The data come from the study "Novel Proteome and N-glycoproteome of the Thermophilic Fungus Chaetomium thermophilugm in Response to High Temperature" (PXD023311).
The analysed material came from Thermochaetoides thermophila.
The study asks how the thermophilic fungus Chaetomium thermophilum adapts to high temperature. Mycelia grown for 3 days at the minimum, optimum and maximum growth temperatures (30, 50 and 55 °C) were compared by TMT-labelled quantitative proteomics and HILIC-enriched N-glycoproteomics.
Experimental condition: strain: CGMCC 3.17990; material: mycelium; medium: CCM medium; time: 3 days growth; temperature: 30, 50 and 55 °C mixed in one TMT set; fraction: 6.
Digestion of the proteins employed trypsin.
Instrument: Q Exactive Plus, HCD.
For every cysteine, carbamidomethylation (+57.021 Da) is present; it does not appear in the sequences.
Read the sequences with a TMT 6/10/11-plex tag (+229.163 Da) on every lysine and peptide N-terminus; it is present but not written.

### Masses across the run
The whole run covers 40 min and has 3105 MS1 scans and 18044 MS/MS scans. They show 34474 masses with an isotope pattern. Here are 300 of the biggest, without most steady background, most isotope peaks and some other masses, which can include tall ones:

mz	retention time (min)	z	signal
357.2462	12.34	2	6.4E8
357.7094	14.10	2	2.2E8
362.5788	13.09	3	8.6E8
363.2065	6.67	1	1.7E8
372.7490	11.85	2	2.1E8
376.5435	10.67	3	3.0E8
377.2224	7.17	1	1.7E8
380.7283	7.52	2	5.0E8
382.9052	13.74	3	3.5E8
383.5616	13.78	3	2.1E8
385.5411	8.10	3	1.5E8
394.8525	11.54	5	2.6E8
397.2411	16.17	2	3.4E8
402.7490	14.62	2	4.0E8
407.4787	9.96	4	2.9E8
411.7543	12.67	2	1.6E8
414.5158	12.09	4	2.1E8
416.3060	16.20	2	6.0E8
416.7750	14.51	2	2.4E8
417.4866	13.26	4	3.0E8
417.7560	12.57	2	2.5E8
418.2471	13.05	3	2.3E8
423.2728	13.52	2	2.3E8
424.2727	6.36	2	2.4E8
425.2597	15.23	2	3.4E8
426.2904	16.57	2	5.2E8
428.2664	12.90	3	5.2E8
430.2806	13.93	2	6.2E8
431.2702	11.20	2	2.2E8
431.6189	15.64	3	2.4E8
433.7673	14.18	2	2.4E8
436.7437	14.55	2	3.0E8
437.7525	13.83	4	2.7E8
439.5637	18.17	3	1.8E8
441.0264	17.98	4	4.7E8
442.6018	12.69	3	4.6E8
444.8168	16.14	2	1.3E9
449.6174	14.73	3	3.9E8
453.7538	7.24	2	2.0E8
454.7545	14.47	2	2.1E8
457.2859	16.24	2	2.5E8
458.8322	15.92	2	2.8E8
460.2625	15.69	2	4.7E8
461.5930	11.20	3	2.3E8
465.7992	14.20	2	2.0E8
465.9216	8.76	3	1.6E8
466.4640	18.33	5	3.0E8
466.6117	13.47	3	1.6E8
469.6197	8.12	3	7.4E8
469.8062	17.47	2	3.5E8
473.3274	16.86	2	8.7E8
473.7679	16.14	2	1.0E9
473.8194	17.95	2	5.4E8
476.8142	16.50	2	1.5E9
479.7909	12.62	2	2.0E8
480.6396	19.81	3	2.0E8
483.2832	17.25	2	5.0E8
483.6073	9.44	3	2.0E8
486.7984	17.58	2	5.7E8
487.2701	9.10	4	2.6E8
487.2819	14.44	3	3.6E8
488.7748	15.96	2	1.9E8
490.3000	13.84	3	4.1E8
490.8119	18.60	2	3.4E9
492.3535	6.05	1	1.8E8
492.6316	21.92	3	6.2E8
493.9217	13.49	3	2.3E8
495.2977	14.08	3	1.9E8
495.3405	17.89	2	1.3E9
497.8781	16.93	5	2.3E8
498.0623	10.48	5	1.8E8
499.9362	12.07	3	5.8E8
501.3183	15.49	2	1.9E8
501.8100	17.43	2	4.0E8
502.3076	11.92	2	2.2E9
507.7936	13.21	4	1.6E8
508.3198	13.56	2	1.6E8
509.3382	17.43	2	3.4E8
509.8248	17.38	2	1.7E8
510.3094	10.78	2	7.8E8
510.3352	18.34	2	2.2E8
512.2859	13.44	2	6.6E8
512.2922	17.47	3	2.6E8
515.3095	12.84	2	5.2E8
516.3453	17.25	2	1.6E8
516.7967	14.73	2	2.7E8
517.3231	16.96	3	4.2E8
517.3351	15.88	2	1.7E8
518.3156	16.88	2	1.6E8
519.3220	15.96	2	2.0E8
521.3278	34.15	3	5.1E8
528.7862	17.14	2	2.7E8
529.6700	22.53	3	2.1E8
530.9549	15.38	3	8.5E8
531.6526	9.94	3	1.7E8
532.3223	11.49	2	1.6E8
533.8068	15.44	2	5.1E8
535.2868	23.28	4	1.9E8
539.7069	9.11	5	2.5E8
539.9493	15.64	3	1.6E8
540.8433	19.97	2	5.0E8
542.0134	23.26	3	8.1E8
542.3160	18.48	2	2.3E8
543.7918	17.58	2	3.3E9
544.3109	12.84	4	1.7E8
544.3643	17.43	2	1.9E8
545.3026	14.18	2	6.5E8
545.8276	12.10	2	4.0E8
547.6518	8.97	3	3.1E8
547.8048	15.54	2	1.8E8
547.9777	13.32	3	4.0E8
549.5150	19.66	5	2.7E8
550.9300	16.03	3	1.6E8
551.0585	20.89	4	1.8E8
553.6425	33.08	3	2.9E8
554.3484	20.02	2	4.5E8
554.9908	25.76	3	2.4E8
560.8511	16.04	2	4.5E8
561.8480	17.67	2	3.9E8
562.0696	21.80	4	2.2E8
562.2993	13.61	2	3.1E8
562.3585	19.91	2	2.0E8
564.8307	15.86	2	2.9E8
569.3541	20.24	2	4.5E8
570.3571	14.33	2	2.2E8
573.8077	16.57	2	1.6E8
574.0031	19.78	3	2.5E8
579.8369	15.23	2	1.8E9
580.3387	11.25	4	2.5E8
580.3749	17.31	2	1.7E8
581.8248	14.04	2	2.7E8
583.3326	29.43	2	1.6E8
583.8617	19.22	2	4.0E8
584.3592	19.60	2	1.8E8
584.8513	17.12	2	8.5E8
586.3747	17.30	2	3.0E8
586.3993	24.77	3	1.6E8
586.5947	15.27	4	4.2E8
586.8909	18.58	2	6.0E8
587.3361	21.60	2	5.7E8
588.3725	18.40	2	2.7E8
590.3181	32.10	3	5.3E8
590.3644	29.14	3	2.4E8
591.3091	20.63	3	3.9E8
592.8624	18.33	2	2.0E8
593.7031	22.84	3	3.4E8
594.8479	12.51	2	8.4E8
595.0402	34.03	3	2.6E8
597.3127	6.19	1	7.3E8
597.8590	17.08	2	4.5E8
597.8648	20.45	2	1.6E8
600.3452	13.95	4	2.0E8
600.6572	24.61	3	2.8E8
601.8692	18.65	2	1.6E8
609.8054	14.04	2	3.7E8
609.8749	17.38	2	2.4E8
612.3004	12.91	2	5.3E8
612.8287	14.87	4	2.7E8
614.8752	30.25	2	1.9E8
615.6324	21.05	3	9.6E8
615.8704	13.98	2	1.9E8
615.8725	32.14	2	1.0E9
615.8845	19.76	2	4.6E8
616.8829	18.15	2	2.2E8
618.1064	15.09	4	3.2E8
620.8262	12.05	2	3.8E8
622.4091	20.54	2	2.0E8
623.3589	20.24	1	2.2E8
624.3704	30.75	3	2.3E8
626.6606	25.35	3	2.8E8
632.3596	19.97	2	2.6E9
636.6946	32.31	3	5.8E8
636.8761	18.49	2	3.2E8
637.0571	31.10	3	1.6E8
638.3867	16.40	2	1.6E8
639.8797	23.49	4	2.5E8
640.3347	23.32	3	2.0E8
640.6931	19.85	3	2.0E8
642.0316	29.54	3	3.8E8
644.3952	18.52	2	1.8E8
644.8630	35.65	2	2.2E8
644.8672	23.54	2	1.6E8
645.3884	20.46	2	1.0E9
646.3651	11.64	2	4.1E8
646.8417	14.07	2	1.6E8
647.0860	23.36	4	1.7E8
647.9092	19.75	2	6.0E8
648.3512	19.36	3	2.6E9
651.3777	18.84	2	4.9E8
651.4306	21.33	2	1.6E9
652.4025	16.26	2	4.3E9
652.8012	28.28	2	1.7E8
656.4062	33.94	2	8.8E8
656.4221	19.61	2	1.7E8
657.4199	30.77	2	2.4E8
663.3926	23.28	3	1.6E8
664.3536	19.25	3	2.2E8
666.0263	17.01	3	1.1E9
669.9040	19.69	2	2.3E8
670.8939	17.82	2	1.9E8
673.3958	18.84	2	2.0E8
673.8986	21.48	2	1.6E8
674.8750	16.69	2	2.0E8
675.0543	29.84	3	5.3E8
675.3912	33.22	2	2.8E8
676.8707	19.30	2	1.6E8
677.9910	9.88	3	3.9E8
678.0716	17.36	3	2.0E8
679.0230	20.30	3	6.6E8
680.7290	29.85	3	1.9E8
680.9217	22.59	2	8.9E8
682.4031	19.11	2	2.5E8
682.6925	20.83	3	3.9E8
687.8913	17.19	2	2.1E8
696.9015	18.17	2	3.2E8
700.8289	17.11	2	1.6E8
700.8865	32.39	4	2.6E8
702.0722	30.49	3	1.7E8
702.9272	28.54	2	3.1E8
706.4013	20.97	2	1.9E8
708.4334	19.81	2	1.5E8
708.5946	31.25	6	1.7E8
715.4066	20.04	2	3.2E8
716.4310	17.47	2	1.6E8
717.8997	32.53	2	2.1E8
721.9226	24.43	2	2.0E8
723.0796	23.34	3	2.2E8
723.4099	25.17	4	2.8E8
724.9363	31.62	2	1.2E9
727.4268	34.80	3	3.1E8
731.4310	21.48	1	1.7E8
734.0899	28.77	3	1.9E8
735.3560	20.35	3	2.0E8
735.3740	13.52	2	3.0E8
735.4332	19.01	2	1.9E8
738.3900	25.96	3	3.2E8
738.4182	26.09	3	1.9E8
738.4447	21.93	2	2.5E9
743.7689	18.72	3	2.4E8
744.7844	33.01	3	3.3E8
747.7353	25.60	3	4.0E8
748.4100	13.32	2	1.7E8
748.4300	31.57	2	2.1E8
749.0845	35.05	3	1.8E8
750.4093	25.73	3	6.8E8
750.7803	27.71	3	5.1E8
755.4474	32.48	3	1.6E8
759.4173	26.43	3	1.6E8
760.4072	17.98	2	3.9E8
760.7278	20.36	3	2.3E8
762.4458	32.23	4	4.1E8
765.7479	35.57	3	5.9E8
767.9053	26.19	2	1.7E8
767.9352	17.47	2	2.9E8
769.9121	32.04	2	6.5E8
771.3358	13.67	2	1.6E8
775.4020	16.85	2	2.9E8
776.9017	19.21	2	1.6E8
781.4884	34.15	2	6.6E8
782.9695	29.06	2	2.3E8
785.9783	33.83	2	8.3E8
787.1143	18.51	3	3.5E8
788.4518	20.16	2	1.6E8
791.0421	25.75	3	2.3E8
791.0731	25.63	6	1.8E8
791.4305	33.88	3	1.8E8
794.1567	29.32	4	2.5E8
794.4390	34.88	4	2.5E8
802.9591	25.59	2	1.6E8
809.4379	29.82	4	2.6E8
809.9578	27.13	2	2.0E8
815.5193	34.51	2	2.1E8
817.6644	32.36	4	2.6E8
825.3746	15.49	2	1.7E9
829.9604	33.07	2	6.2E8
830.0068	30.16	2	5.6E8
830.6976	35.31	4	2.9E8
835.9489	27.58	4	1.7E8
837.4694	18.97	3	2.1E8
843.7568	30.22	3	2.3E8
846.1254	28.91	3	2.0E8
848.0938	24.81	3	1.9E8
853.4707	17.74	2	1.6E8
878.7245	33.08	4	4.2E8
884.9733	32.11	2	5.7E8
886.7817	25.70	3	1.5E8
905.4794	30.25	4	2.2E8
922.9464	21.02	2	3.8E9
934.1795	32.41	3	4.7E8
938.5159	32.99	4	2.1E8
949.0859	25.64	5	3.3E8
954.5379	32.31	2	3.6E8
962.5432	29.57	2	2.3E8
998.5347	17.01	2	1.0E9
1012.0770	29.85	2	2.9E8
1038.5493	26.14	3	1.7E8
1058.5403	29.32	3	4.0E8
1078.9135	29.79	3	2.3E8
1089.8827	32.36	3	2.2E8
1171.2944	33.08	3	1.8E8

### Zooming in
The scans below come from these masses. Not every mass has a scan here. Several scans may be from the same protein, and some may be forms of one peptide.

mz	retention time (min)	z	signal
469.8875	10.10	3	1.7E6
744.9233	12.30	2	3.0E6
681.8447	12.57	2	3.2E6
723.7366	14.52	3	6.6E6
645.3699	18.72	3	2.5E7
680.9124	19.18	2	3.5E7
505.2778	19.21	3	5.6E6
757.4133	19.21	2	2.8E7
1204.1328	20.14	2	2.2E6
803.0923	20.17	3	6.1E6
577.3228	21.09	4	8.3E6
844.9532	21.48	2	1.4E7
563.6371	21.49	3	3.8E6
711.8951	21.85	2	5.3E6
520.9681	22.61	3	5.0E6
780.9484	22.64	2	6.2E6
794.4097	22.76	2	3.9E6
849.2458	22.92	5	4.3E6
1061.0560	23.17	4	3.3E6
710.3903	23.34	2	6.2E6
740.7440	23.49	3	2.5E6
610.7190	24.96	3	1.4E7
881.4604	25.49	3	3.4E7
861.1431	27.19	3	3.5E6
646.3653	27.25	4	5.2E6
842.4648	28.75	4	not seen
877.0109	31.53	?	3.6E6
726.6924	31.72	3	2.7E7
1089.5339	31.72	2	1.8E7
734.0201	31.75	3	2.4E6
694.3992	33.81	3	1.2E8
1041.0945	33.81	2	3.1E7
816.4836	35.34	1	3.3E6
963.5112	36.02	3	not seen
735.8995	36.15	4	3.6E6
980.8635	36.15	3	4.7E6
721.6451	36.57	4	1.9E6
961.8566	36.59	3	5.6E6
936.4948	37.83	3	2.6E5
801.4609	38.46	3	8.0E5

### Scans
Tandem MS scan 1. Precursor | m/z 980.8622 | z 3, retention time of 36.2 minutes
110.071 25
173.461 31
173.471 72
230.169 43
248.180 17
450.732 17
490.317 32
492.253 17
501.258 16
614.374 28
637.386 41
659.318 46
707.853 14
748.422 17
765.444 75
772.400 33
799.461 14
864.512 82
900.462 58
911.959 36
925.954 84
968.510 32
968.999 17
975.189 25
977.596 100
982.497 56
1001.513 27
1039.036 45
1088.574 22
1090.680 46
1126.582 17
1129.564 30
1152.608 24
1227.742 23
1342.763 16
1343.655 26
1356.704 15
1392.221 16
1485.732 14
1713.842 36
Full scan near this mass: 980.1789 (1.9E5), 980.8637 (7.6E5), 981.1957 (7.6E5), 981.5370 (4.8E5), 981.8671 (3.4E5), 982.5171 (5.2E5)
Peak labels: -
Match: unknown

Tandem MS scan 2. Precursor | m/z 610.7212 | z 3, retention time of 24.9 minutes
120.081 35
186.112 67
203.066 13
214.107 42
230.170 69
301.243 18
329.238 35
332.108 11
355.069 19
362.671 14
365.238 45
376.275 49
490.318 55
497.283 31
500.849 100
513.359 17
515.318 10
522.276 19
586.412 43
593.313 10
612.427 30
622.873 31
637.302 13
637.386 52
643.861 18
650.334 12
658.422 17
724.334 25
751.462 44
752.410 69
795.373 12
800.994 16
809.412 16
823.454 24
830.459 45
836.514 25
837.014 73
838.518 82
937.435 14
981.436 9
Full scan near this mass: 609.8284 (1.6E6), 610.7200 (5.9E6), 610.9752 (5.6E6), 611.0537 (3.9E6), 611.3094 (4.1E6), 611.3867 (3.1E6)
Peak labels:
376.28 → y1 +K
586.41 → y3 +PL
500.85 → y5(2+) +GK
658.42 → y8(2+) +SLD
751.46 → y9(2+) +W
329.24 → b1 +V
515.32 → b2 +W
830.46 → b5 +SLD
622.87 → b7(2+) +GK
301.24 → a1
230.17 → cleaved tag
Match: VWSLDGKPLK
Match confidence: 0.99

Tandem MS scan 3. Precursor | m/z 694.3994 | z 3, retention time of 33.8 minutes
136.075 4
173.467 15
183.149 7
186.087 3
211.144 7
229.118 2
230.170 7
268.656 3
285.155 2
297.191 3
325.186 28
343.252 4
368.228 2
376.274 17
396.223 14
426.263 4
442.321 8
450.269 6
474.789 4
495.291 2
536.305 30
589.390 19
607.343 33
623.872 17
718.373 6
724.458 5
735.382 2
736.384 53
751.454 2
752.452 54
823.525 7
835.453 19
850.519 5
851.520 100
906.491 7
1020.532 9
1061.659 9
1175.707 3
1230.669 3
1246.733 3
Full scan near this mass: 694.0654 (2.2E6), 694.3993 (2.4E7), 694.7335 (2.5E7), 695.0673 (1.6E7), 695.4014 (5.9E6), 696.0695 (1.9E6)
Peak labels:
376.27 → y1 +K
536.31 → y2 +C
268.66 → y2(2+)
607.34 → y3 +A
736.38 → y4 +E
835.45 → y5 +V
906.49 → y6 +A
1020.53 → y7 +N
1230.67 → y9 +PL
343.25 → b1 +L
442.32 → b2 +V
589.39 → b3 +F
752.45 → b4 +Y
851.52 → b5 +V
1061.66 → b7 +PL
1175.71 → b8 +N
1246.73 → b9 +A
718.37 → y4-H2O
724.46 → a4
823.53 → a5
183.15 → internal PL-CO
186.09 → internal NA
211.14 → internal PL
229.12 → internal VE
285.16 → internal NAV
325.19 → internal PLN
396.22 → internal PLNA
495.29 → internal PLNAV
136.08 → Y immonium
230.17 → cleaved tag
Match: LVFYVPLNAVEACK
Match confidence: 0.99

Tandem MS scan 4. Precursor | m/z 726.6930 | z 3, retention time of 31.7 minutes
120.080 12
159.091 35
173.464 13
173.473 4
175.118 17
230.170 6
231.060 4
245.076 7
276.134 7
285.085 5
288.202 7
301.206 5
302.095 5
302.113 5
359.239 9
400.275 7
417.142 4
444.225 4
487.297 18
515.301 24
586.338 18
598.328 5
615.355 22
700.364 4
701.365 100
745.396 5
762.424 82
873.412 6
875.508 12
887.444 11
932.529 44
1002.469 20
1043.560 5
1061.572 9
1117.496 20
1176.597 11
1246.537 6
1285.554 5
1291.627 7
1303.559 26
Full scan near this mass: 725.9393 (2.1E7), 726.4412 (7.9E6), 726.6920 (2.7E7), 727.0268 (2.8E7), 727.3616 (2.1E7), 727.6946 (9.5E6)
Peak labels:
175.12 → y1 +R
288.20 → y2 +L
359.24 → y3 +A
487.30 → y4 +Q
615.36 → y5 +Q
762.42 → y6 +F
875.51 → y7 +I
932.53 → y8 +G
1061.57 → y9 +E
1176.60 → y10 +D
1291.63 → y11 +D
301.21 → b1 +A
400.28 → b2 +V
515.30 → b3 +D
586.34 → b4 +A
701.37 → b5 +D
887.44 → b6 +W
1002.47 → b7 +D
1117.50 → b8 +D
1246.54 → b9 +E
1303.56 → b10 +G
598.33 → y5-NH3
745.40 → y6-NH3
1043.56 → y9-H2O
1285.55 → b10-H2O
231.06 → internal DD
245.08 → internal DE
276.13 → internal FQ
302.10 → internal DAD
302.11 → internal DW
417.14 → internal DWD
120.08 → F immonium
159.09 → W immonium
230.17 → cleaved tag
Match: AVDADWDDEGIFQQALR
Match confidence: 0.99

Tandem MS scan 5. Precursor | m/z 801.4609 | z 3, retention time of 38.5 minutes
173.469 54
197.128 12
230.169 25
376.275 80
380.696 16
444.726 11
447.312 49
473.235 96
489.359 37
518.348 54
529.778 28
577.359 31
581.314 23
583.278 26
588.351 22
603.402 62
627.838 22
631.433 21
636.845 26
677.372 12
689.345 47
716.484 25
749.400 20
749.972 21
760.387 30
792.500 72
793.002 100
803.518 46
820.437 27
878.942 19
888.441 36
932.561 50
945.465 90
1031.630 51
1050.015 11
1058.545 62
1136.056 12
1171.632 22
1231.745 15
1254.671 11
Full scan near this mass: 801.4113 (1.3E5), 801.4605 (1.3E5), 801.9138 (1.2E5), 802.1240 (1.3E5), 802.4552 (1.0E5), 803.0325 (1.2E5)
Peak labels:
376.28 → y1 +K
489.36 → y2 +L
603.40 → y3 +N
716.48 → y4 +L
803.52 → y5 +S
932.56 → y6 +Q[Deamidated]
1031.63 → y7 +V
1231.75 → y9 +TV
689.35 → b4
760.39 → b5 +A
888.44 → b6 +Q
945.47 → b7 +G
1058.55 → b8 +L
1171.63 → b9 +I
1254.67 → b10-H2O
230.17 → cleaved tag
Match: CDAIAQGLITVVQ[Deamidated]SLNLK
Match confidence: 0.99

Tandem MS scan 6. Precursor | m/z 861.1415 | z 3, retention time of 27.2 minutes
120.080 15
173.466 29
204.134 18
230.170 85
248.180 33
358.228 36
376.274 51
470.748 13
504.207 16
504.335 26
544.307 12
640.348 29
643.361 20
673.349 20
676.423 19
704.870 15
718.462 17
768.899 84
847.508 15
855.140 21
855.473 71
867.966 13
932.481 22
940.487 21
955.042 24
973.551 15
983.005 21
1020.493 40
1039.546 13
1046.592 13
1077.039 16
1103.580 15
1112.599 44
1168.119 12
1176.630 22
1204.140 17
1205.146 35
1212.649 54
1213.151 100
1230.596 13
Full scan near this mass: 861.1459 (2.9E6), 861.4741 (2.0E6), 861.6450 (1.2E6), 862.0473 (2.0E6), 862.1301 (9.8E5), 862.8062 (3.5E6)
Peak labels:
376.27 → y1 +K
504.34 → y2 +Q
718.46 → y4 +TI
847.51 → y5 +E
676.42 → y7(2+) +FK
955.04 → y12(2+)
1112.60 → y14(2+) +WE
358.23 → b1 +Q
544.31 → b2 +W
673.35 → b3 +E
1230.60 → b8
867.97 → b10(2+) +FK
932.48 → b11(2+) +E
983.01 → b12(2+) +T
1039.55 → b13(2+) +I
1103.58 → b14(2+) +Q
855.14 → precursor-H2O(3+)
855.47 → precursor-NH3(3+)
120.08 → F immonium
230.17 → cleaved tag
Match: QWESLNNEFKETIQK
Match confidence: 0.99

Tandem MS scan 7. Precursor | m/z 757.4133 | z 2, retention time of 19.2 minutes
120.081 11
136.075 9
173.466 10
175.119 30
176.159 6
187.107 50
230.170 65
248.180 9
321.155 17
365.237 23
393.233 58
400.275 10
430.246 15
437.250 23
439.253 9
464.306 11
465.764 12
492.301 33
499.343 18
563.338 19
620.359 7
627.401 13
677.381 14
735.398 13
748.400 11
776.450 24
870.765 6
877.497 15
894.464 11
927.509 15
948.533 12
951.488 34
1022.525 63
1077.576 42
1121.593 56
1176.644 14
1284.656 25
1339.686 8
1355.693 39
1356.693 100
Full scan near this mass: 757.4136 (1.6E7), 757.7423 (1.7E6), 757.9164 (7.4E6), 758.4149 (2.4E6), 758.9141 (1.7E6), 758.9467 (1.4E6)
Peak labels:
175.12 → y1 +R
437.25 → y3 +VY
894.46 → y8
951.49 → y9 +G
1022.53 → y10 +A
1121.59 → y11 +V
393.23 → b1 +Y
492.30 → b2 +V
563.34 → b3 +A
620.36 → b4 +G
677.38 → b5 +G
776.45 → b6 +V
877.50 → b7 +T
948.53 → b8 +A
1077.58 → b9 +E
1176.64 → b10 +V
321.16 → y2-NH3
365.24 → a1
464.31 → a2
748.40 → precursor-H2O(2+)
136.08 → Y immonium
230.17 → cleaved tag
Match: YVAGGVTAEVYR
Match confidence: 0.99

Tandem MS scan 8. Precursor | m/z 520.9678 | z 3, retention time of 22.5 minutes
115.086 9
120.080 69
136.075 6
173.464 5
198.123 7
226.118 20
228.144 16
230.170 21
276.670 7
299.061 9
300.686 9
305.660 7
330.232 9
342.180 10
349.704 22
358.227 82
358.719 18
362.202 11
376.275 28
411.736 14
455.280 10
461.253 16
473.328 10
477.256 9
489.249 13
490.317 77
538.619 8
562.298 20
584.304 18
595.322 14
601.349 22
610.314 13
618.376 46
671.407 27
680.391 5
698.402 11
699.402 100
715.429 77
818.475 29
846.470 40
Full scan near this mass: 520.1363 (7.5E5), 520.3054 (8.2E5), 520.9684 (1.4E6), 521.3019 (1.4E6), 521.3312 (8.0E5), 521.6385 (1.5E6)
Peak labels:
376.28 → y1 +K
490.32 → y2 +N
618.38 → y3 +Q
715.43 → y4 +P
358.23 → b1 +Q
455.28 → b2 +P
699.40 → b4 +PF
846.47 → b5 +F
601.35 → y3-NH3
698.40 → y4-NH3
349.70 → y4-NH3(2+)
330.23 → a1
671.41 → a4
818.48 → a5
198.12 → internal PQ-CO
226.12 → internal PQ
342.18 → internal PPF
489.25 → internal PPFF
120.08 → F immonium
230.17 → cleaved tag
Match: QPPFFPQNK
Match confidence: 0.99

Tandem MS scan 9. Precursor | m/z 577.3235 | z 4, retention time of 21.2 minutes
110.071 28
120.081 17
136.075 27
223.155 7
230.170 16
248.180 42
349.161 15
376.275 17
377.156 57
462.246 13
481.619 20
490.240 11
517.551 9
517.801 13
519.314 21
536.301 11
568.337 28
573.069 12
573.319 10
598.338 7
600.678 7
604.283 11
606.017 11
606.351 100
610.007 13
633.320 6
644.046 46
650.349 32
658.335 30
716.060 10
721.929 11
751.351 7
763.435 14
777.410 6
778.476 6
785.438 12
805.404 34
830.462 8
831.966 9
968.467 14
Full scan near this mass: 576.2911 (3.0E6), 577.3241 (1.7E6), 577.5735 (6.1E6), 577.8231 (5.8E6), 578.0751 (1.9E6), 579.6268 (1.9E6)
Peak labels: -
Match: no reliable match

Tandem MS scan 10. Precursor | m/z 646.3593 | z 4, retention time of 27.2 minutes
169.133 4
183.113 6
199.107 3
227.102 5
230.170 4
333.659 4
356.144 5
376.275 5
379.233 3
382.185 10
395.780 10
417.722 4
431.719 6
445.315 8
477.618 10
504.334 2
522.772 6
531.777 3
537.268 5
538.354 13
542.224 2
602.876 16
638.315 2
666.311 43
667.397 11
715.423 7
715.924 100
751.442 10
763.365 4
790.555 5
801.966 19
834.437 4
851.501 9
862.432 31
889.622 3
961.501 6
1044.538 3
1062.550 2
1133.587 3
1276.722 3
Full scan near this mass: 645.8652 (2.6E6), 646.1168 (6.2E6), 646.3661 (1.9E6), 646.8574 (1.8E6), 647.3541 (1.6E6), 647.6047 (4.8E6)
Peak labels:
376.28 → y1 +K
504.33 → y2 +Q
602.88 → y6(2+)
230.17 → cleaved tag
Match: QWESLNNEFKETIQK picked at isotope +1
Match confidence: 0.35

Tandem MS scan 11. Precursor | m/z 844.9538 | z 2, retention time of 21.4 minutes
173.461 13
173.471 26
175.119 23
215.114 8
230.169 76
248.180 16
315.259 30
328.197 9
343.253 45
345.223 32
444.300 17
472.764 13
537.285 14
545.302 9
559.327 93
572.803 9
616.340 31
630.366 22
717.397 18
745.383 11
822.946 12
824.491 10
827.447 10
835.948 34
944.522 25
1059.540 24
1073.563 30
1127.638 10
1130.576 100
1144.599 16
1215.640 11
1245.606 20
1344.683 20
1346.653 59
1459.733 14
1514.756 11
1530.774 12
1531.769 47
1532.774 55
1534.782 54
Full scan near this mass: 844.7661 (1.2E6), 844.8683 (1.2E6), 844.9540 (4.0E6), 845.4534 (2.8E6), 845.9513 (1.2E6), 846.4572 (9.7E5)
Peak labels:
175.12 → y1 +R
345.22 → y3 +LG
545.30 → y5 +AE
616.34 → y6 +A
745.38 → y7 +E
1059.54 → y10 +SQV
1130.58 → y11 +A
1245.61 → y12 +D
1346.65 → y13 +T
343.25 → b1 +L
444.30 → b2 +T
559.33 → b3 +D
630.37 → b4 +A
717.40 → b5 +S
944.52 → b7 +QV
1073.56 → b8 +E
1144.60 → b9 +A
1215.64 → b10 +A
1344.68 → b11 +E
215.11 → y2-NH3
328.20 → y3-NH3
827.45 → b6-H2O
315.26 → a1
835.95 → precursor-H2O(2+)
230.17 → cleaved tag
Match: LTDASQVEAAELGR
Match confidence: 0.99

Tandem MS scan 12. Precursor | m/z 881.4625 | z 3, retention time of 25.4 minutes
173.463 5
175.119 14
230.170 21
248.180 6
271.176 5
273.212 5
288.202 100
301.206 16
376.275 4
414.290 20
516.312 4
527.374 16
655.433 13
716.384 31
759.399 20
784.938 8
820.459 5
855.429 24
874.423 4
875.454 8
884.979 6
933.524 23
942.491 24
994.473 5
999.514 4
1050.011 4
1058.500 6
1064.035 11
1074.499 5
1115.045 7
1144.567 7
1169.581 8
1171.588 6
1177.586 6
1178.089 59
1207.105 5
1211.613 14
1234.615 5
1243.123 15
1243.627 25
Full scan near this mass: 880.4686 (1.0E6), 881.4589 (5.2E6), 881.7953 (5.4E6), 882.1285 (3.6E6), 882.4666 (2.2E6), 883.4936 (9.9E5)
Peak labels:
175.12 → y1 +R
288.20 → y2 +L
516.31 → y4 +ID
759.40 → y6 +NE
874.42 → y7 +D
1074.50 → y9 +AE
716.38 → y10(2+) +K
855.43 → y12(2+) +YD
994.47 → y14(2+) +YD
1058.50 → y15(2+) +Q
1115.05 → y16(2+) +I
1171.59 → y17(2+) +L
301.21 → b1 +A
414.29 → b2 +L
527.37 → b3 +I
655.43 → b4 +Q
933.52 → b6 +YD
1211.61 → b8 +YD
784.94 → b9(2+) +K
820.46 → b10(2+) +A
884.98 → b11(2+) +E
942.49 → b12(2+) +D
999.51 → b13(2+) +N
1064.04 → b14(2+) +E
1178.09 → b16(2+) +ID
271.18 → y2-NH3
1169.58 → b16-NH3(2+)
273.21 → a1
875.45 → precursor-H2O(3+)
230.17 → cleaved tag
Match: ALIQYDYDKAEDNEIDLR
Match confidence: 0.99

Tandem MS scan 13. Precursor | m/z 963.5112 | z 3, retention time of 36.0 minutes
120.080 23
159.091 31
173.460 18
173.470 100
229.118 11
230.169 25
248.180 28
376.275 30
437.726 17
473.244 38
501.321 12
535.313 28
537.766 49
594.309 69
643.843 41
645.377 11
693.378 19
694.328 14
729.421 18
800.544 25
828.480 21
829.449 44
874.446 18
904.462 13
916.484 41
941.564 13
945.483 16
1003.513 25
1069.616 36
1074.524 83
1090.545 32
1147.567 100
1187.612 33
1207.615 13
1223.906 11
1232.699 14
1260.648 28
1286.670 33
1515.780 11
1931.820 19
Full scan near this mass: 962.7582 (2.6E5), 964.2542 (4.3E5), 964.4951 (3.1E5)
Peak labels:
829.45 → y8
916.48 → y9 +S
1003.51 → y10 +S
1090.55 → y11 +S
1147.57 → y12 +G
1260.65 → y13 +L
645.38 → b4
874.45 → b6 +ND
945.48 → b7 +A
1074.52 → b8 +E
1187.61 → b9 +L
1286.67 → b10 +V
230.17 → cleaved tag
Match: SNITNDAELVVEILGSSSPTTALGNR picked at isotope +1
Match confidence: 0.90

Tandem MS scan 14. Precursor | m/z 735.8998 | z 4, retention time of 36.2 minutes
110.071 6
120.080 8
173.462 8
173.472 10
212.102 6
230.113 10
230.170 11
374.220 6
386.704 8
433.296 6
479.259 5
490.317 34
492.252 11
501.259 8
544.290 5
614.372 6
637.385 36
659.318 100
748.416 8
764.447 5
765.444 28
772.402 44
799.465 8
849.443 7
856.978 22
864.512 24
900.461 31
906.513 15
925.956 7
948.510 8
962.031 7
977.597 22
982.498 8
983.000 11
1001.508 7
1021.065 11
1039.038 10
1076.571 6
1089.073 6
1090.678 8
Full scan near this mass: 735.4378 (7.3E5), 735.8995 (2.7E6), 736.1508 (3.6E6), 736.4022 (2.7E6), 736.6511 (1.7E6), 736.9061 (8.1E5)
Peak labels: -
Match: not identified

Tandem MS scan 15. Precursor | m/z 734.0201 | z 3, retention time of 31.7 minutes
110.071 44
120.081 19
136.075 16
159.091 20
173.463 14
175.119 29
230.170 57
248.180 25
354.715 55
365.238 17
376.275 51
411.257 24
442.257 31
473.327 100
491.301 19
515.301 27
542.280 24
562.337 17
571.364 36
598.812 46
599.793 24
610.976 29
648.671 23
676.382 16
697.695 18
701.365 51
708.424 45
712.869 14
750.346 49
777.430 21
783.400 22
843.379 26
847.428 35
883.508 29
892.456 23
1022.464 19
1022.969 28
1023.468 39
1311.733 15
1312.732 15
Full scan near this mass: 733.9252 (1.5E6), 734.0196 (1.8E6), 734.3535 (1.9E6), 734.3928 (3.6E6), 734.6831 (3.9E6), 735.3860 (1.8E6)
Peak labels: -
Match: none found

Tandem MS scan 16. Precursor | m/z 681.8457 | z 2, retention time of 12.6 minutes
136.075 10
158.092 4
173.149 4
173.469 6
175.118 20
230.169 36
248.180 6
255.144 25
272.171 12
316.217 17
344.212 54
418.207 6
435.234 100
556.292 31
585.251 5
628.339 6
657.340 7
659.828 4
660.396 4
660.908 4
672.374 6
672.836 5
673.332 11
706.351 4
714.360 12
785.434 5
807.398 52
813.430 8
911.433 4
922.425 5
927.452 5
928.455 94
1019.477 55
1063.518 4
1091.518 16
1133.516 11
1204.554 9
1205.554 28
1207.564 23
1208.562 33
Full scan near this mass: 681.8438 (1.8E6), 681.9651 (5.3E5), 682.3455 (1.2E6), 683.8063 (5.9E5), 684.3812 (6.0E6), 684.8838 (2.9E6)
Peak labels:
175.12 → y1 +R
272.17 → y2 +P
435.23 → y3 +Y
706.35 → y6 +GVD
807.40 → y7 +T
922.43 → y8 +D
1019.48 → y9 +P
344.21 → b1 +N
556.29 → b3 +PD
657.34 → b4 +T
714.36 → b5 +G
813.43 → b6 +V
928.46 → b7 +D
1091.52 → b8 +Y
158.09 → y1-NH3
255.14 → y2-NH3
418.21 → y3-NH3
911.43 → b7-NH3
316.22 → a1
785.43 → a6
1063.52 → a8
672.84 → precursor-H2O(2+)
673.33 → precursor-NH3(2+)
585.25 → internal PDTGVD
136.08 → Y immonium
230.17 → cleaved tag
Match: NPDTGVDYPR
Match confidence: 0.99

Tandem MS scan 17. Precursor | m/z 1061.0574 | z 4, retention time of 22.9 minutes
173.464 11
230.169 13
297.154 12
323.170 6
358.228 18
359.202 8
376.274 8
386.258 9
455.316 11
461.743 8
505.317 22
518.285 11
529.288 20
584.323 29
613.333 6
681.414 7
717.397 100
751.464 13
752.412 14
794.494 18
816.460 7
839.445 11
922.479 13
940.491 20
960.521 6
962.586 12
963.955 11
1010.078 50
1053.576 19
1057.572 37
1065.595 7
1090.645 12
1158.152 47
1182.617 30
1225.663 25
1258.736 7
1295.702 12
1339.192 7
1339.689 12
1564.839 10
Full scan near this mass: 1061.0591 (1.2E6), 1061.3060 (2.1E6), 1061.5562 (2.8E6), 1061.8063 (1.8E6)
Peak labels:
376.27 → y1 +K
505.32 → y2 +E
717.40 → y4 +PD
359.20 → y4(2+)
816.46 → y5 +V
960.52 → y7 +GS
1057.57 → y8 +P
529.29 → y8(2+)
1225.66 → y10 +PA
613.33 → y10(2+)
1564.84 → y13 +PEL
1010.08 → y15(2+) +PK
1158.15 → y18(2+) +PAQ
358.23 → b1 +Q
584.32 → b3 +PE
752.41 → b5 +PA
839.45 → b6 +S
940.49 → b7 +T
1053.58 → b8 +I
1182.62 → b9 +E
1295.70 → b10 +L
1339.19 → b21(2+)
1065.60 → y16-NH3(2+)
922.48 → b7-H2O
297.15 → internal PAQ
323.17 → internal PAPG
455.32 → internal PK
681.41 → internal PKPE
751.46 → internal PAQPK
794.49 → internal PKPEL
230.17 → cleaved tag
1339.69 → b21(2+) isotope
Match: QPEPASTIELTDGDNEPAQPKPELPAPGSVPDEK
Match confidence: 0.99

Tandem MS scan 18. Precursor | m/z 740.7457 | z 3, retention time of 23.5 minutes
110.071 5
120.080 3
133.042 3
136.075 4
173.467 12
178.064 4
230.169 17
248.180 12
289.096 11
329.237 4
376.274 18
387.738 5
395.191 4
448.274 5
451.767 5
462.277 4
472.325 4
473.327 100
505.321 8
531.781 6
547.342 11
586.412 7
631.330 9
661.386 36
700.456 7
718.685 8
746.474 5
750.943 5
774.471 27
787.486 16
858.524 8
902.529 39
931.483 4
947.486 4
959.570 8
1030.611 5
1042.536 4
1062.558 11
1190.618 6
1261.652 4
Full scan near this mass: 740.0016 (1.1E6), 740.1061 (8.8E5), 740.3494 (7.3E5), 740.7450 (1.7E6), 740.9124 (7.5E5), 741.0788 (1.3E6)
Peak labels:
376.27 → y1 +K
473.33 → y2 +P
586.41 → y3 +I
700.46 → y4 +N
787.49 → y5 +S
858.52 → y6 +A
959.57 → y7 +T
1030.61 → y8 +A
448.27 → b2 +AF
547.34 → b3 +V
661.39 → b4 +N
774.47 → b5 +I
902.53 → b6 +Q
1062.56 → b7 +C
1190.62 → b8 +Q
1261.65 → b9 +A
746.47 → a5
289.10 → internal QC
120.08 → F immonium
133.04 → C(cam) immonium
230.17 → cleaved tag
Match: AFVNIQCQATASNIPK
Match confidence: 0.99

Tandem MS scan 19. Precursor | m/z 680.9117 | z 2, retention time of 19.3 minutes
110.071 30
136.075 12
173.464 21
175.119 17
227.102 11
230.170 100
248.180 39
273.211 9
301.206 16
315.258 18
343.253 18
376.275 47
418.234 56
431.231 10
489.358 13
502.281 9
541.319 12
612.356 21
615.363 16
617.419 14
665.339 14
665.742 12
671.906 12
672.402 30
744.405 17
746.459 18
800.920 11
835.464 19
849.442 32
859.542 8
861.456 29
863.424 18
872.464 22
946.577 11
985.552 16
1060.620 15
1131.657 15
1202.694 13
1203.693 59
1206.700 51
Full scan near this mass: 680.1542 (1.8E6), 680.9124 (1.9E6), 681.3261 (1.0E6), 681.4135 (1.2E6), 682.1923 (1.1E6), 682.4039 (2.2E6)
Peak labels:
376.28 → y1 +K
489.36 → y2 +L
617.42 → y3 +Q
746.46 → y4 +E
859.54 → y5 +L
946.58 → y6 +S
1060.62 → y7 +N
301.21 → b1 +A
502.28 → b3 +NS
615.36 → b4 +L
744.41 → b5 +E
872.46 → b6 +Q
985.55 → b7 +L
273.21 → a1
671.91 → precursor-H2O(2+)
672.40 → precursor-NH3(2+)
230.17 → cleaved tag
Match: ANSLEQLK
Match confidence: 0.99

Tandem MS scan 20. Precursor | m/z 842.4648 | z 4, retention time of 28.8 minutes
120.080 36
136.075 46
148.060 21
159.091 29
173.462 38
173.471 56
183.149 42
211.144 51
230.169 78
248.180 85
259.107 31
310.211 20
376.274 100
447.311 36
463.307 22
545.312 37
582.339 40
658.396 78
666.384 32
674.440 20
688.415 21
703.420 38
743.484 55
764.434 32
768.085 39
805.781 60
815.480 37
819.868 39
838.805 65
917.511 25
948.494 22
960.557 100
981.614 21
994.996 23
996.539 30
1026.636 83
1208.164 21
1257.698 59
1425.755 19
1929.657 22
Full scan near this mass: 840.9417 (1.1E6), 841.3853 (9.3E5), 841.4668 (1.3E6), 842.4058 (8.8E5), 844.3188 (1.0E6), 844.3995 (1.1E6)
Peak labels: -
Match: unassigned

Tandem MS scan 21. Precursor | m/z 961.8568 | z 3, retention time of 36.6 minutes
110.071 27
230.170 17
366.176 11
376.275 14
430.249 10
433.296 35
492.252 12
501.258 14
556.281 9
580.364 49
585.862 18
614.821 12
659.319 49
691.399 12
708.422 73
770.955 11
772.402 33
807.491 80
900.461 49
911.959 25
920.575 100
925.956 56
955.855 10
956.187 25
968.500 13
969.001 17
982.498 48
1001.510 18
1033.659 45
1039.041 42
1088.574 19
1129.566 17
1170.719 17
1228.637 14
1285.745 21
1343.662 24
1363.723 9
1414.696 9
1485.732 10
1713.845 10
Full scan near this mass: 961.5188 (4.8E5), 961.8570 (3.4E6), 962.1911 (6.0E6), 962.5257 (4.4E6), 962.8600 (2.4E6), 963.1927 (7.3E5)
Peak labels:
376.28 → y1 +K
433.30 → y2 +G
580.36 → y3 +F
708.42 → y4 +Q
807.49 → y5 +V
920.58 → y6 +L
1033.66 → y7 +L
1170.72 → y8 +H
585.86 → y8(2+)
1285.75 → y9 +D
770.96 → y12(2+) +AAL
430.25 → b2 +AE
659.32 → b5 +GGD
772.40 → b6 +I
900.46 → b7 +Q
1001.51 → b8 +T
1129.57 → b9 +Q
1228.64 → b10 +V
1343.66 → b11 +D
1414.70 → b12 +A
1485.73 → b13 +A
1713.85 → b15 +LD
925.96 → b16(2+) +H
982.50 → b17(2+) +L
1039.04 → b18(2+) +L
1088.57 → b19(2+) +V
691.40 → y4-NH3
955.86 → precursor-H2O(3+)
956.19 → precursor-NH3(3+)
366.18 → internal LDH
110.07 → H immonium
230.17 → cleaved tag
Match: AEGGDIQTQVDAALDHLLVQFGK
Match confidence: 0.99

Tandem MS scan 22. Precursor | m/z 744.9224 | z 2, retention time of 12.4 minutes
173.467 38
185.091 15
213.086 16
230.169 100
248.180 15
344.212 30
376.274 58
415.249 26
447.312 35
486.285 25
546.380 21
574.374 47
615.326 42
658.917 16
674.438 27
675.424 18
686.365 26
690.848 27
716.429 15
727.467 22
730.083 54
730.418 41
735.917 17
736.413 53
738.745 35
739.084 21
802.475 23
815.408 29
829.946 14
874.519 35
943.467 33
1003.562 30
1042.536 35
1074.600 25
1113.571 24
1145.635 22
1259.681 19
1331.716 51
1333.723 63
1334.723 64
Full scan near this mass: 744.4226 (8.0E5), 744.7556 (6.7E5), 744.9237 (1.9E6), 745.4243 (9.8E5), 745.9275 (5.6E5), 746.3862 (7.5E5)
Peak labels:
376.27 → y1 +K
447.31 → y2 +A
546.38 → y3 +V
674.44 → y4 +Q
874.52 → y6 +AE
1003.56 → y7 +E
1074.60 → y8 +A
1145.64 → y9 +A
344.21 → b1 +N
415.25 → b2 +A
486.29 → b3 +A
615.33 → b4 +E
686.37 → b5 +A
815.41 → b6 +E
943.47 → b7 +Q
1042.54 → b8 +V
1113.57 → b9 +A
735.92 → precursor-H2O(2+)
736.41 → precursor-NH3(2+)
230.17 → cleaved tag
Match: NAAEAEQVAK
Match confidence: 0.99

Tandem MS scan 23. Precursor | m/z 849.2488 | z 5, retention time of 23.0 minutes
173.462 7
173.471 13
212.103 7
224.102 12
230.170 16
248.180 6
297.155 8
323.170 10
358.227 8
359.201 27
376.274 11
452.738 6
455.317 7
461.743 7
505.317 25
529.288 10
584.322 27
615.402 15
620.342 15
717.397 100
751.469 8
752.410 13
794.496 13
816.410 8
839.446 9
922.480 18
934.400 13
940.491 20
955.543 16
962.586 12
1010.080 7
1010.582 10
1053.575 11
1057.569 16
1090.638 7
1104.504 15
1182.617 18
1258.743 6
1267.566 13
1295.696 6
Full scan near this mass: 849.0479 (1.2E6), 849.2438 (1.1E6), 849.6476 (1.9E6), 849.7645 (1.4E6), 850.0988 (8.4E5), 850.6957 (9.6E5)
Peak labels:
376.27 → y1 +K
505.32 → y2 +E
620.34 → y3 +D
717.40 → y4 +P
359.20 → y4(2+)
1057.57 → y8
529.29 → y8(2+)
1010.08 → y15(2+)
358.23 → b1 +Q
584.32 → b3 +PE
752.41 → b5 +PA
839.45 → b6 +S
940.49 → b7 +T
1053.58 → b8 +I
1182.62 → b9 +E
1295.70 → b10 +L
922.48 → b7-H2O
297.16 → internal PAQ
323.17 → internal PAPG
455.32 → internal PK
751.47 → internal PAQPK
794.50 → internal PKPEL
230.17 → cleaved tag
1010.58 → y15(2+) isotope
Match: QPEPASTIELTDGDNEPAQPKPELPAPGSVPDEK picked at isotope +1
Match confidence: 0.85

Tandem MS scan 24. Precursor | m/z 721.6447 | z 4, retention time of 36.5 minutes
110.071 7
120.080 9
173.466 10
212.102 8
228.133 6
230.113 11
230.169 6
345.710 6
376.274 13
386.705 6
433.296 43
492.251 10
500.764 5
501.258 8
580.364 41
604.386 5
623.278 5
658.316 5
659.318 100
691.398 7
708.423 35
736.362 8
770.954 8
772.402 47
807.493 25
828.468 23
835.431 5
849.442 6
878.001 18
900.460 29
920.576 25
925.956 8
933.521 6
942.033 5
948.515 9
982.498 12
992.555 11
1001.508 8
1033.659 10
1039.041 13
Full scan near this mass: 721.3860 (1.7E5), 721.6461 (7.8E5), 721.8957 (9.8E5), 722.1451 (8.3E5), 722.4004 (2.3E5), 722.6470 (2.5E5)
The same neutral mass as scan 21, in a different charge state and at about the same time. The peaks in common include that scan's y1, y2, y3, y4, y5, y6, y7 and y12(2+).
Peak labels:
376.27 → y1 +K
433.30 → y2 +G
580.36 → y3 +F
708.42 → y4 +Q
807.49 → y5 +V
920.58 → y6 +L
1033.66 → y7 +L
770.95 → y12(2+)
828.47 → y13(2+) +D
878.00 → y14(2+) +V
942.03 → y15(2+) +Q
992.56 → y16(2+) +T
659.32 → b5
772.40 → b6 +I
900.46 → b7 +Q
1001.51 → b8 +T
925.96 → b16(2+)
982.50 → b17(2+) +L
1039.04 → b18(2+) +L
691.40 → y4-NH3
933.52 → y15-NH3(2+)
212.10 → internal QT-H2O
228.13 → internal QV
230.11 → internal QT
110.07 → H immonium
120.08 → F immonium
230.17 → cleaved tag
Match: AEGGDIQTQVDAALDHLLVQFGK
Match confidence: 0.99

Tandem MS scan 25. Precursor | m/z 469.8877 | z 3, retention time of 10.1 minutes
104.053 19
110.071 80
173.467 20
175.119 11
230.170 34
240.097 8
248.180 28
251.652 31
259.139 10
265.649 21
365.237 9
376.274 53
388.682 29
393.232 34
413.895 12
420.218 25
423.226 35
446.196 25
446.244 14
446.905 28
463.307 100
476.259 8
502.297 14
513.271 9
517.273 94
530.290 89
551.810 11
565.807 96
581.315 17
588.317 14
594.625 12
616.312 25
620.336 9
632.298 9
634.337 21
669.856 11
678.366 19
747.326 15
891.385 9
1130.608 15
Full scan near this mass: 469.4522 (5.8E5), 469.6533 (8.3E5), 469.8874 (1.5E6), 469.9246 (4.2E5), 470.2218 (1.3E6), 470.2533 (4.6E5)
Peak labels:
175.12 → y1 +R
420.22 → y4 +STG
517.27 → y5 +P
259.14 → y5(2+)
632.30 → y6 +D
747.33 → y7 +D
393.23 → b1 +Y
530.29 → b2 +H
265.65 → b2(2+)
388.68 → b4(2+) +MD
891.39 → b5 +D
446.20 → b5(2+)
365.24 → a1
502.30 → a2
104.05 → M immonium
110.07 → H immonium
230.17 → cleaved tag
Match: YHMDDPSTGR
Match confidence: 0.99

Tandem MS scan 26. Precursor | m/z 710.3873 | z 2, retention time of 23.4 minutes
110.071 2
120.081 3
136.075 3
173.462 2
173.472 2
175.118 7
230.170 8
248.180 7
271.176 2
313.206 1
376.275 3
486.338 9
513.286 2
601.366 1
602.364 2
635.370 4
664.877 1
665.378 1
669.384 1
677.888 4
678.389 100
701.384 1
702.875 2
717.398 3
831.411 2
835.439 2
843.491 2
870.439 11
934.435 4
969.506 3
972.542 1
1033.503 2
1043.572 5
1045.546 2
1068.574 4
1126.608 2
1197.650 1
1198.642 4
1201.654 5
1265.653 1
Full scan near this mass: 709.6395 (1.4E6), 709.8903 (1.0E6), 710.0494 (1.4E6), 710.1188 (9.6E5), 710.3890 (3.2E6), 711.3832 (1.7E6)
Peak labels:
175.12 → y1 +R
486.34 → y4 +VVL
601.37 → y5 +D
843.49 → y7 +IE
972.54 → y8 +E
1043.57 → y9 +A
934.44 → b6
1033.50 → b7 +V
271.18 → y2-NH3
513.29 → y9-H2O(2+)
870.44 → b6-CH4SO
969.51 → b7-CH4SO
1068.57 → b8-CH4SO
678.39 → precursor-CH4SO(2+)
701.38 → precursor-H2O(2+)
230.17 → cleaved tag
Match: M[Oxidation]AEIEDVVLR
Match confidence: 0.99

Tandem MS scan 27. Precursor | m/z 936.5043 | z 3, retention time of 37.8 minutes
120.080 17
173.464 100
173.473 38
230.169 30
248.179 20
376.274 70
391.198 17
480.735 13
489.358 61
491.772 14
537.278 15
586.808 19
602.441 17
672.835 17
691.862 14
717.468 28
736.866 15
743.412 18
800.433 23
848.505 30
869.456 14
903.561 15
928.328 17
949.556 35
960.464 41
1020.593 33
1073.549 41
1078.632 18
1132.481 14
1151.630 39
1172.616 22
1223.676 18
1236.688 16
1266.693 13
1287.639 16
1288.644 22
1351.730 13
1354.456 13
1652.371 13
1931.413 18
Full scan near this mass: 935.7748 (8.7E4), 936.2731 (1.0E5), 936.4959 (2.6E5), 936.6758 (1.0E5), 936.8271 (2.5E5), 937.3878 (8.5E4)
Peak labels:
376.27 → y1 +K
489.36 → y2 +I
602.44 → y3 +I
717.47 → y4 +D
848.51 → y5 +M
949.56 → y6 +T
1020.59 → y7 +A
1151.63 → y8 +M
743.41 → b5
800.43 → b6 +G
960.46 → b7 +C
1073.55 → b8 +L
1172.62 → b9 +V
1287.64 → b10 +N[Deamidated]
230.17 → cleaved tag
1288.64 → b10 isotope
Match: LDGDIGCLVN[Deamidated]GAGLAMATMDIIK
Match confidence: 0.90

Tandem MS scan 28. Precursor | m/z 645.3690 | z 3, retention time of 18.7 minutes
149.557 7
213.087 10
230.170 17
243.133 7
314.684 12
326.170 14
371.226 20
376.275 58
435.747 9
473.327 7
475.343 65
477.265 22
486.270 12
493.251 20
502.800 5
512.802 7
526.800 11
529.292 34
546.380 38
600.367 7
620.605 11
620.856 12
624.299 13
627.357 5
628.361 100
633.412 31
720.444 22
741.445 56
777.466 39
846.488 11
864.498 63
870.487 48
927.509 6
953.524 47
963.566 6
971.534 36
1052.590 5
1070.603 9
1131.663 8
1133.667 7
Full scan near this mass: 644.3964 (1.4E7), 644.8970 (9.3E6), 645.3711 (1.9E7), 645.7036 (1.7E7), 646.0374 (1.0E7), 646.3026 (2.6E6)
Peak labels: -
Match: unknown

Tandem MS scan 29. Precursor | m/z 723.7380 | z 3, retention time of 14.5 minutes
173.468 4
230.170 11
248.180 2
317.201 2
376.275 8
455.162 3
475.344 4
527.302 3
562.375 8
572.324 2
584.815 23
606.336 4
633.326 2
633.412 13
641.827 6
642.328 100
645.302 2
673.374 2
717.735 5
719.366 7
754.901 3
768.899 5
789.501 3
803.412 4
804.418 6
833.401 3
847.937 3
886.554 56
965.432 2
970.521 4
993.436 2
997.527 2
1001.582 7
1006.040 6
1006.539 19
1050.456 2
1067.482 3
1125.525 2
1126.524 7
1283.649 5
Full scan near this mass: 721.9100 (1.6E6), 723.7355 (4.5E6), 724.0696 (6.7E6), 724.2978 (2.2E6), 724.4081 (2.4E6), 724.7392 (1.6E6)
Peak labels:
376.28 → y1 +K
475.34 → y2 +V
562.38 → y3 +S
633.41 → y4 +A
789.50 → y6 +GV
886.55 → y7 +P
1001.58 → y8 +D
317.20 → b1 +S
527.30 → b5(2+)
584.82 → b6(2+) +D
1283.65 → b7 +D
642.33 → b7(2+)
719.37 → b9(2+) +PG
768.90 → b10(2+) +V
804.42 → b11(2+) +A
847.94 → b12(2+) +S
633.33 → b7-H2O(2+)
717.74 → precursor-H2O(3+)
230.17 → cleaved tag
Match: SYSKEDDPGVASVK
Match confidence: 0.99

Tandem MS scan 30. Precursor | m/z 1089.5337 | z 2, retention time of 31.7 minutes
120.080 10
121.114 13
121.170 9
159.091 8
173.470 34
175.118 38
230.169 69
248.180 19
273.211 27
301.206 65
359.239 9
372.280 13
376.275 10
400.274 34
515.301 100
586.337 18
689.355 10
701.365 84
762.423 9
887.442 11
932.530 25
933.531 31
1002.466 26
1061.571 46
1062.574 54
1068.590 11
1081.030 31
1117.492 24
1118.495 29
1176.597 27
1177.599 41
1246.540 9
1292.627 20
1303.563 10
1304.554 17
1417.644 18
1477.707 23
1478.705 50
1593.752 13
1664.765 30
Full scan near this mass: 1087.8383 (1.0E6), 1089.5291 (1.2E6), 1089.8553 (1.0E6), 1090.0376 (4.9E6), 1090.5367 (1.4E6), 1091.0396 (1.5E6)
Same neutral mass as scan 4, at another charge and at about the same time. The peaks in common include scan 4's b9, b10, y1, y3, y6, y8, y9 and y10.
Peak labels:
175.12 → y1 +R
359.24 → y3 +AL
762.42 → y6 +FQQ
932.53 → y8 +GI
1061.57 → y9 +E
1176.60 → y10 +D
1477.71 → y12 +WD
301.21 → b1 +A
400.27 → b2 +V
515.30 → b3 +D
586.34 → b4 +A
701.37 → b5 +D
887.44 → b6 +W
1002.47 → b7 +D
1117.49 → b8 +D
1246.54 → b9 +E
1303.56 → b10 +G
273.21 → a1
372.28 → a2
1081.03 → precursor-NH3(2+)
120.08 → F immonium
159.09 → W immonium
230.17 → cleaved tag
1062.57 → y9 isotope
1118.50 → b8 isotope
Match: AVDADWDDEGIFQQALR
Match confidence: 0.99

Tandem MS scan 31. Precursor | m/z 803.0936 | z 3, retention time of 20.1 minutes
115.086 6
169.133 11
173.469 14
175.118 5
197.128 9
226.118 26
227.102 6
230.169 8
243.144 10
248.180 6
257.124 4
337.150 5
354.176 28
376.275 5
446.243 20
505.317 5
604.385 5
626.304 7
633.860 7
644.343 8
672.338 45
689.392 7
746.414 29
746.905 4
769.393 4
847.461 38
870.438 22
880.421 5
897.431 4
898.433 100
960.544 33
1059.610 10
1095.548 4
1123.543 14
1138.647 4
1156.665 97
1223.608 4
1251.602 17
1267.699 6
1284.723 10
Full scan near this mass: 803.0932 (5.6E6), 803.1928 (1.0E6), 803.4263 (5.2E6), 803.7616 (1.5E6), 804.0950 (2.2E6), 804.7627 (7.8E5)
Peak labels:
175.12 → y1 +R
689.39 → y7
746.41 → y8 +G
847.46 → y9 +T
960.54 → y10 +L
1059.61 → y11 +V
1156.67 → y12 +P
1284.72 → y13 +Q
446.24 → b2 +SE
672.34 → b4 +PE
769.39 → b5 +P
898.43 → b6 +E
1123.54 → b8 +PQ
1251.60 → b9 +Q
1138.65 → y12-H2O
1267.70 → y13-NH3
633.86 → y13-H2O(2+)
746.91 → y15-NH3(2+)
880.42 → b6-H2O
644.34 → a4
870.44 → a6
1095.55 → a8
1223.61 → a9
169.13 → internal PV-CO
197.13 → internal PV
226.12 → internal PQ
227.10 → internal EP
257.12 → internal QQ
354.18 → internal PQQ
230.17 → cleaved tag
Match: SEPEPEPQQPVLTGGSVSALR
Match confidence: 0.99

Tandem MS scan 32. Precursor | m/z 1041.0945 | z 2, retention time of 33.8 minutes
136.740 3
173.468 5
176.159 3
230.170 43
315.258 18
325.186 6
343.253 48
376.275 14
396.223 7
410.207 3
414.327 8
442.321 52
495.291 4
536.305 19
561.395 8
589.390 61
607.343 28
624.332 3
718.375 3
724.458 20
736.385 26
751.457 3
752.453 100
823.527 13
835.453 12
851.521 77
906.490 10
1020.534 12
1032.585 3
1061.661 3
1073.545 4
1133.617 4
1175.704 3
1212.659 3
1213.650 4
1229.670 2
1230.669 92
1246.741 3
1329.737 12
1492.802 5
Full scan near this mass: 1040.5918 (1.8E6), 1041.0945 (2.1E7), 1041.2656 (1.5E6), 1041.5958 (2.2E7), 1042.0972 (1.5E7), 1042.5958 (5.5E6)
Same neutral mass as scan 3, at another charge and at about the same time. Recurring here: that scan's y1, y2, y3, y4, y5, y6, y7 and y9.
Peak labels:
376.28 → y1 +K
536.31 → y2 +C
607.34 → y3 +A
736.39 → y4 +E
835.45 → y5 +V
906.49 → y6 +A
1020.53 → y7 +N
1133.62 → y8 +L
1230.67 → y9 +P
1329.74 → y10 +V
1492.80 → y11 +Y
343.25 → b1 +L
442.32 → b2 +V
589.39 → b3 +F
752.45 → b4 +Y
851.52 → b5 +V
1061.66 → b7 +PL
1175.70 → b8 +N
1246.74 → b9 +A
718.38 → y4-H2O
1212.66 → y9-H2O
1213.65 → y9-NH3
315.26 → a1
414.33 → a2
561.40 → a3
724.46 → a4
823.53 → a5
1032.59 → precursor-NH3(2+)
325.19 → internal PLN
396.22 → internal PLNA
410.21 → internal VFY
495.29 → internal PLNAV
624.33 → internal PLNAVE
230.17 → cleaved tag
Match: LVFYVPLNAVEACK
Match confidence: 0.99

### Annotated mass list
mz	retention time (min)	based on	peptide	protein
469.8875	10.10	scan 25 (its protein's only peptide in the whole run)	YHMDDPSTGR	Ubiquitin interaction domain-containing protein (G0S7T2) (rests on one peptide)
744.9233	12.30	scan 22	NAAEAEQVAK	Succinate--CoA ligase [ADP-forming] subunit beta, mitochondrial (G0RY46)
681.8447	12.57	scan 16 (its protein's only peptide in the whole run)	NPDTGVDYPR	Xylanolytic transcriptional activator regulatory domain-containing protein (G0S5T0) (rests on one peptide)
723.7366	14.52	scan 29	SYSKEDDPGVASVK	Transaldolase (G0S1F6)
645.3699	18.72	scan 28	unlabelled	-
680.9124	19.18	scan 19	ANSLEQLK	Transaldolase (G0S1F6)
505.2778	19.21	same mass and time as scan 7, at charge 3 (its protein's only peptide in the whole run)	YVAGGVTAEVYR	cyclin-dependent kinase (G0S7K2) (rests on one peptide)
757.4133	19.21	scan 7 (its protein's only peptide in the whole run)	YVAGGVTAEVYR	cyclin-dependent kinase (G0S7K2) (rests on one peptide)
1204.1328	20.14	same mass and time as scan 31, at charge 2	SEPEPEPQQPVLTGGSVSALR	Putative actin binding protein (G0SER2)
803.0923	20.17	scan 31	SEPEPEPQQPVLTGGSVSALR	Putative actin binding protein (G0SER2)
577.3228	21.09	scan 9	unlabelled	-
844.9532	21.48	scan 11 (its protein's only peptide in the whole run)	LTDASQVEAAELGR	HIT domain-containing protein (G0S726) (rests on one peptide)
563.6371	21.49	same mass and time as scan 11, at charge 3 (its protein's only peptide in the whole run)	LTDASQVEAAELGR	HIT domain-containing protein (G0S726) (rests on one peptide)
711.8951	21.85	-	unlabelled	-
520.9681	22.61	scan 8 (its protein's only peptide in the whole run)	QPPFFPQNK	Small ribosomal subunit protein uS7m (G0SAI3) (rests on one peptide)
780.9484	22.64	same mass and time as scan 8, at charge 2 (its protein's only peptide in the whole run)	QPPFFPQNK	Small ribosomal subunit protein uS7m (G0SAI3) (rests on one peptide)
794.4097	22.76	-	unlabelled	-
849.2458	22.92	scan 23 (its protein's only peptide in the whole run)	QPEPASTIELTDGDNEPAQPKPELPAPGSVPDEK picked at isotope +1	Uncharacterized protein (G0SHA3) (rests on one peptide)
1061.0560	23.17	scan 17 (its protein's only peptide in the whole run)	QPEPASTIELTDGDNEPAQPKPELPAPGSVPDEK	Uncharacterized protein (G0SHA3) (rests on one peptide)
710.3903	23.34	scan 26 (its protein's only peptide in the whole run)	M[Oxidation]AEIEDVVLR	Signal peptidase subunit 3 (G0S7R1) (rests on one peptide)
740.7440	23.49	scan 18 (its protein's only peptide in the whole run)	AFVNIQCQATASNIPK	PLC-like phosphodiesterase (G0SC23) (rests on one peptide)
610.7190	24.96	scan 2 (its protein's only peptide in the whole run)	VWSLDGKPLK	Transcription initiation factor TFIID subunit-like protein (G0SH10) (rests on one peptide)
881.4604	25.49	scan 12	ALIQYDYDKAEDNEIDLR	Putative actin binding protein (G0SER2)
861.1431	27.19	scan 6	QWESLNNEFKETIQK	t-SNARE coiled-coil homology domain-containing protein (G0SE89)
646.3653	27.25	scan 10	QWESLNNEFKETIQK picked at isotope +1 (only a guess)	t-SNARE coiled-coil homology domain-containing protein (G0SE89), if the peptide is right
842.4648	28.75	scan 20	unlabelled	-
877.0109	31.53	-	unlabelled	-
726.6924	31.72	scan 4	AVDADWDDEGIFQQALR	t-SNARE coiled-coil homology domain-containing protein (G0SE89)
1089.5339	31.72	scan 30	AVDADWDDEGIFQQALR	t-SNARE coiled-coil homology domain-containing protein (G0SE89)
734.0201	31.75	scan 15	unlabelled	-
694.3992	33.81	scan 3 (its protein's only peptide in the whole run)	LVFYVPLNAVEACK	ATP phosphoribosyltransferase (G0S4W7) (rests on one peptide)
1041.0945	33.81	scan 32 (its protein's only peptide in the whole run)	LVFYVPLNAVEACK	ATP phosphoribosyltransferase (G0S4W7) (rests on one peptide)
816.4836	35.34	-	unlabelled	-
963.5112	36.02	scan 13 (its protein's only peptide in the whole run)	SNITNDAELVVEILGSSSPTTALGNR picked at isotope +1	Putative RNA binding protein (G0S1T3) (rests on one peptide)
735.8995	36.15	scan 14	unlabelled	-
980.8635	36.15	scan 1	unlabelled	-
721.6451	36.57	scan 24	AEGGDIQTQVDAALDHLLVQFGK	Transaldolase (G0S1F6)
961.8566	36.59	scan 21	AEGGDIQTQVDAALDHLLVQFGK	Transaldolase (G0S1F6)
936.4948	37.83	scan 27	LDGDIGCLVN[Deamidated]GAGLAMATMDIIK	Succinate--CoA ligase [ADP-forming] subunit beta, mitochondrial (G0RY46)
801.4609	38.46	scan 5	CDAIAQGLITVVQ[Deamidated]SLNLK	Succinate--CoA ligase [ADP-forming] subunit beta, mitochondrial (G0RY46)

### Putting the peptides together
- Scans 4, 6 and 30: 2 peptides of t-SNARE coiled-coil homology domain-containing protein (CTHT_0062890, G0SE89, Chaetomium thermophilum). These scans cover residues 170-184 and 219-235 of its 349 residues. Scan 10 may belong here too.
- Scans 5, 22 and 27: 3 peptides of Succinate--CoA ligase [ADP-forming] subunit beta, mitochondrial (CTHT_0005390, G0RY46, Chaetomium thermophilum). These scans cover residues 506-515, 741-763 and 811-828 of its 890 residues.
- Scans 12 and 31: 2 peptides of Putative actin binding protein (CTHT_0059400, G0SER2, Chaetomium thermophilum). These scans cover residues 461-481 and 642-659 of its 789 residues.
- Scans 19, 21, 24 and 29: 3 peptides of Transaldolase (CTHT_0013420, G0S1F6, Chaetomium thermophilum). These scans cover residues 2-9, 62-84 and 191-204 of its 321 residues.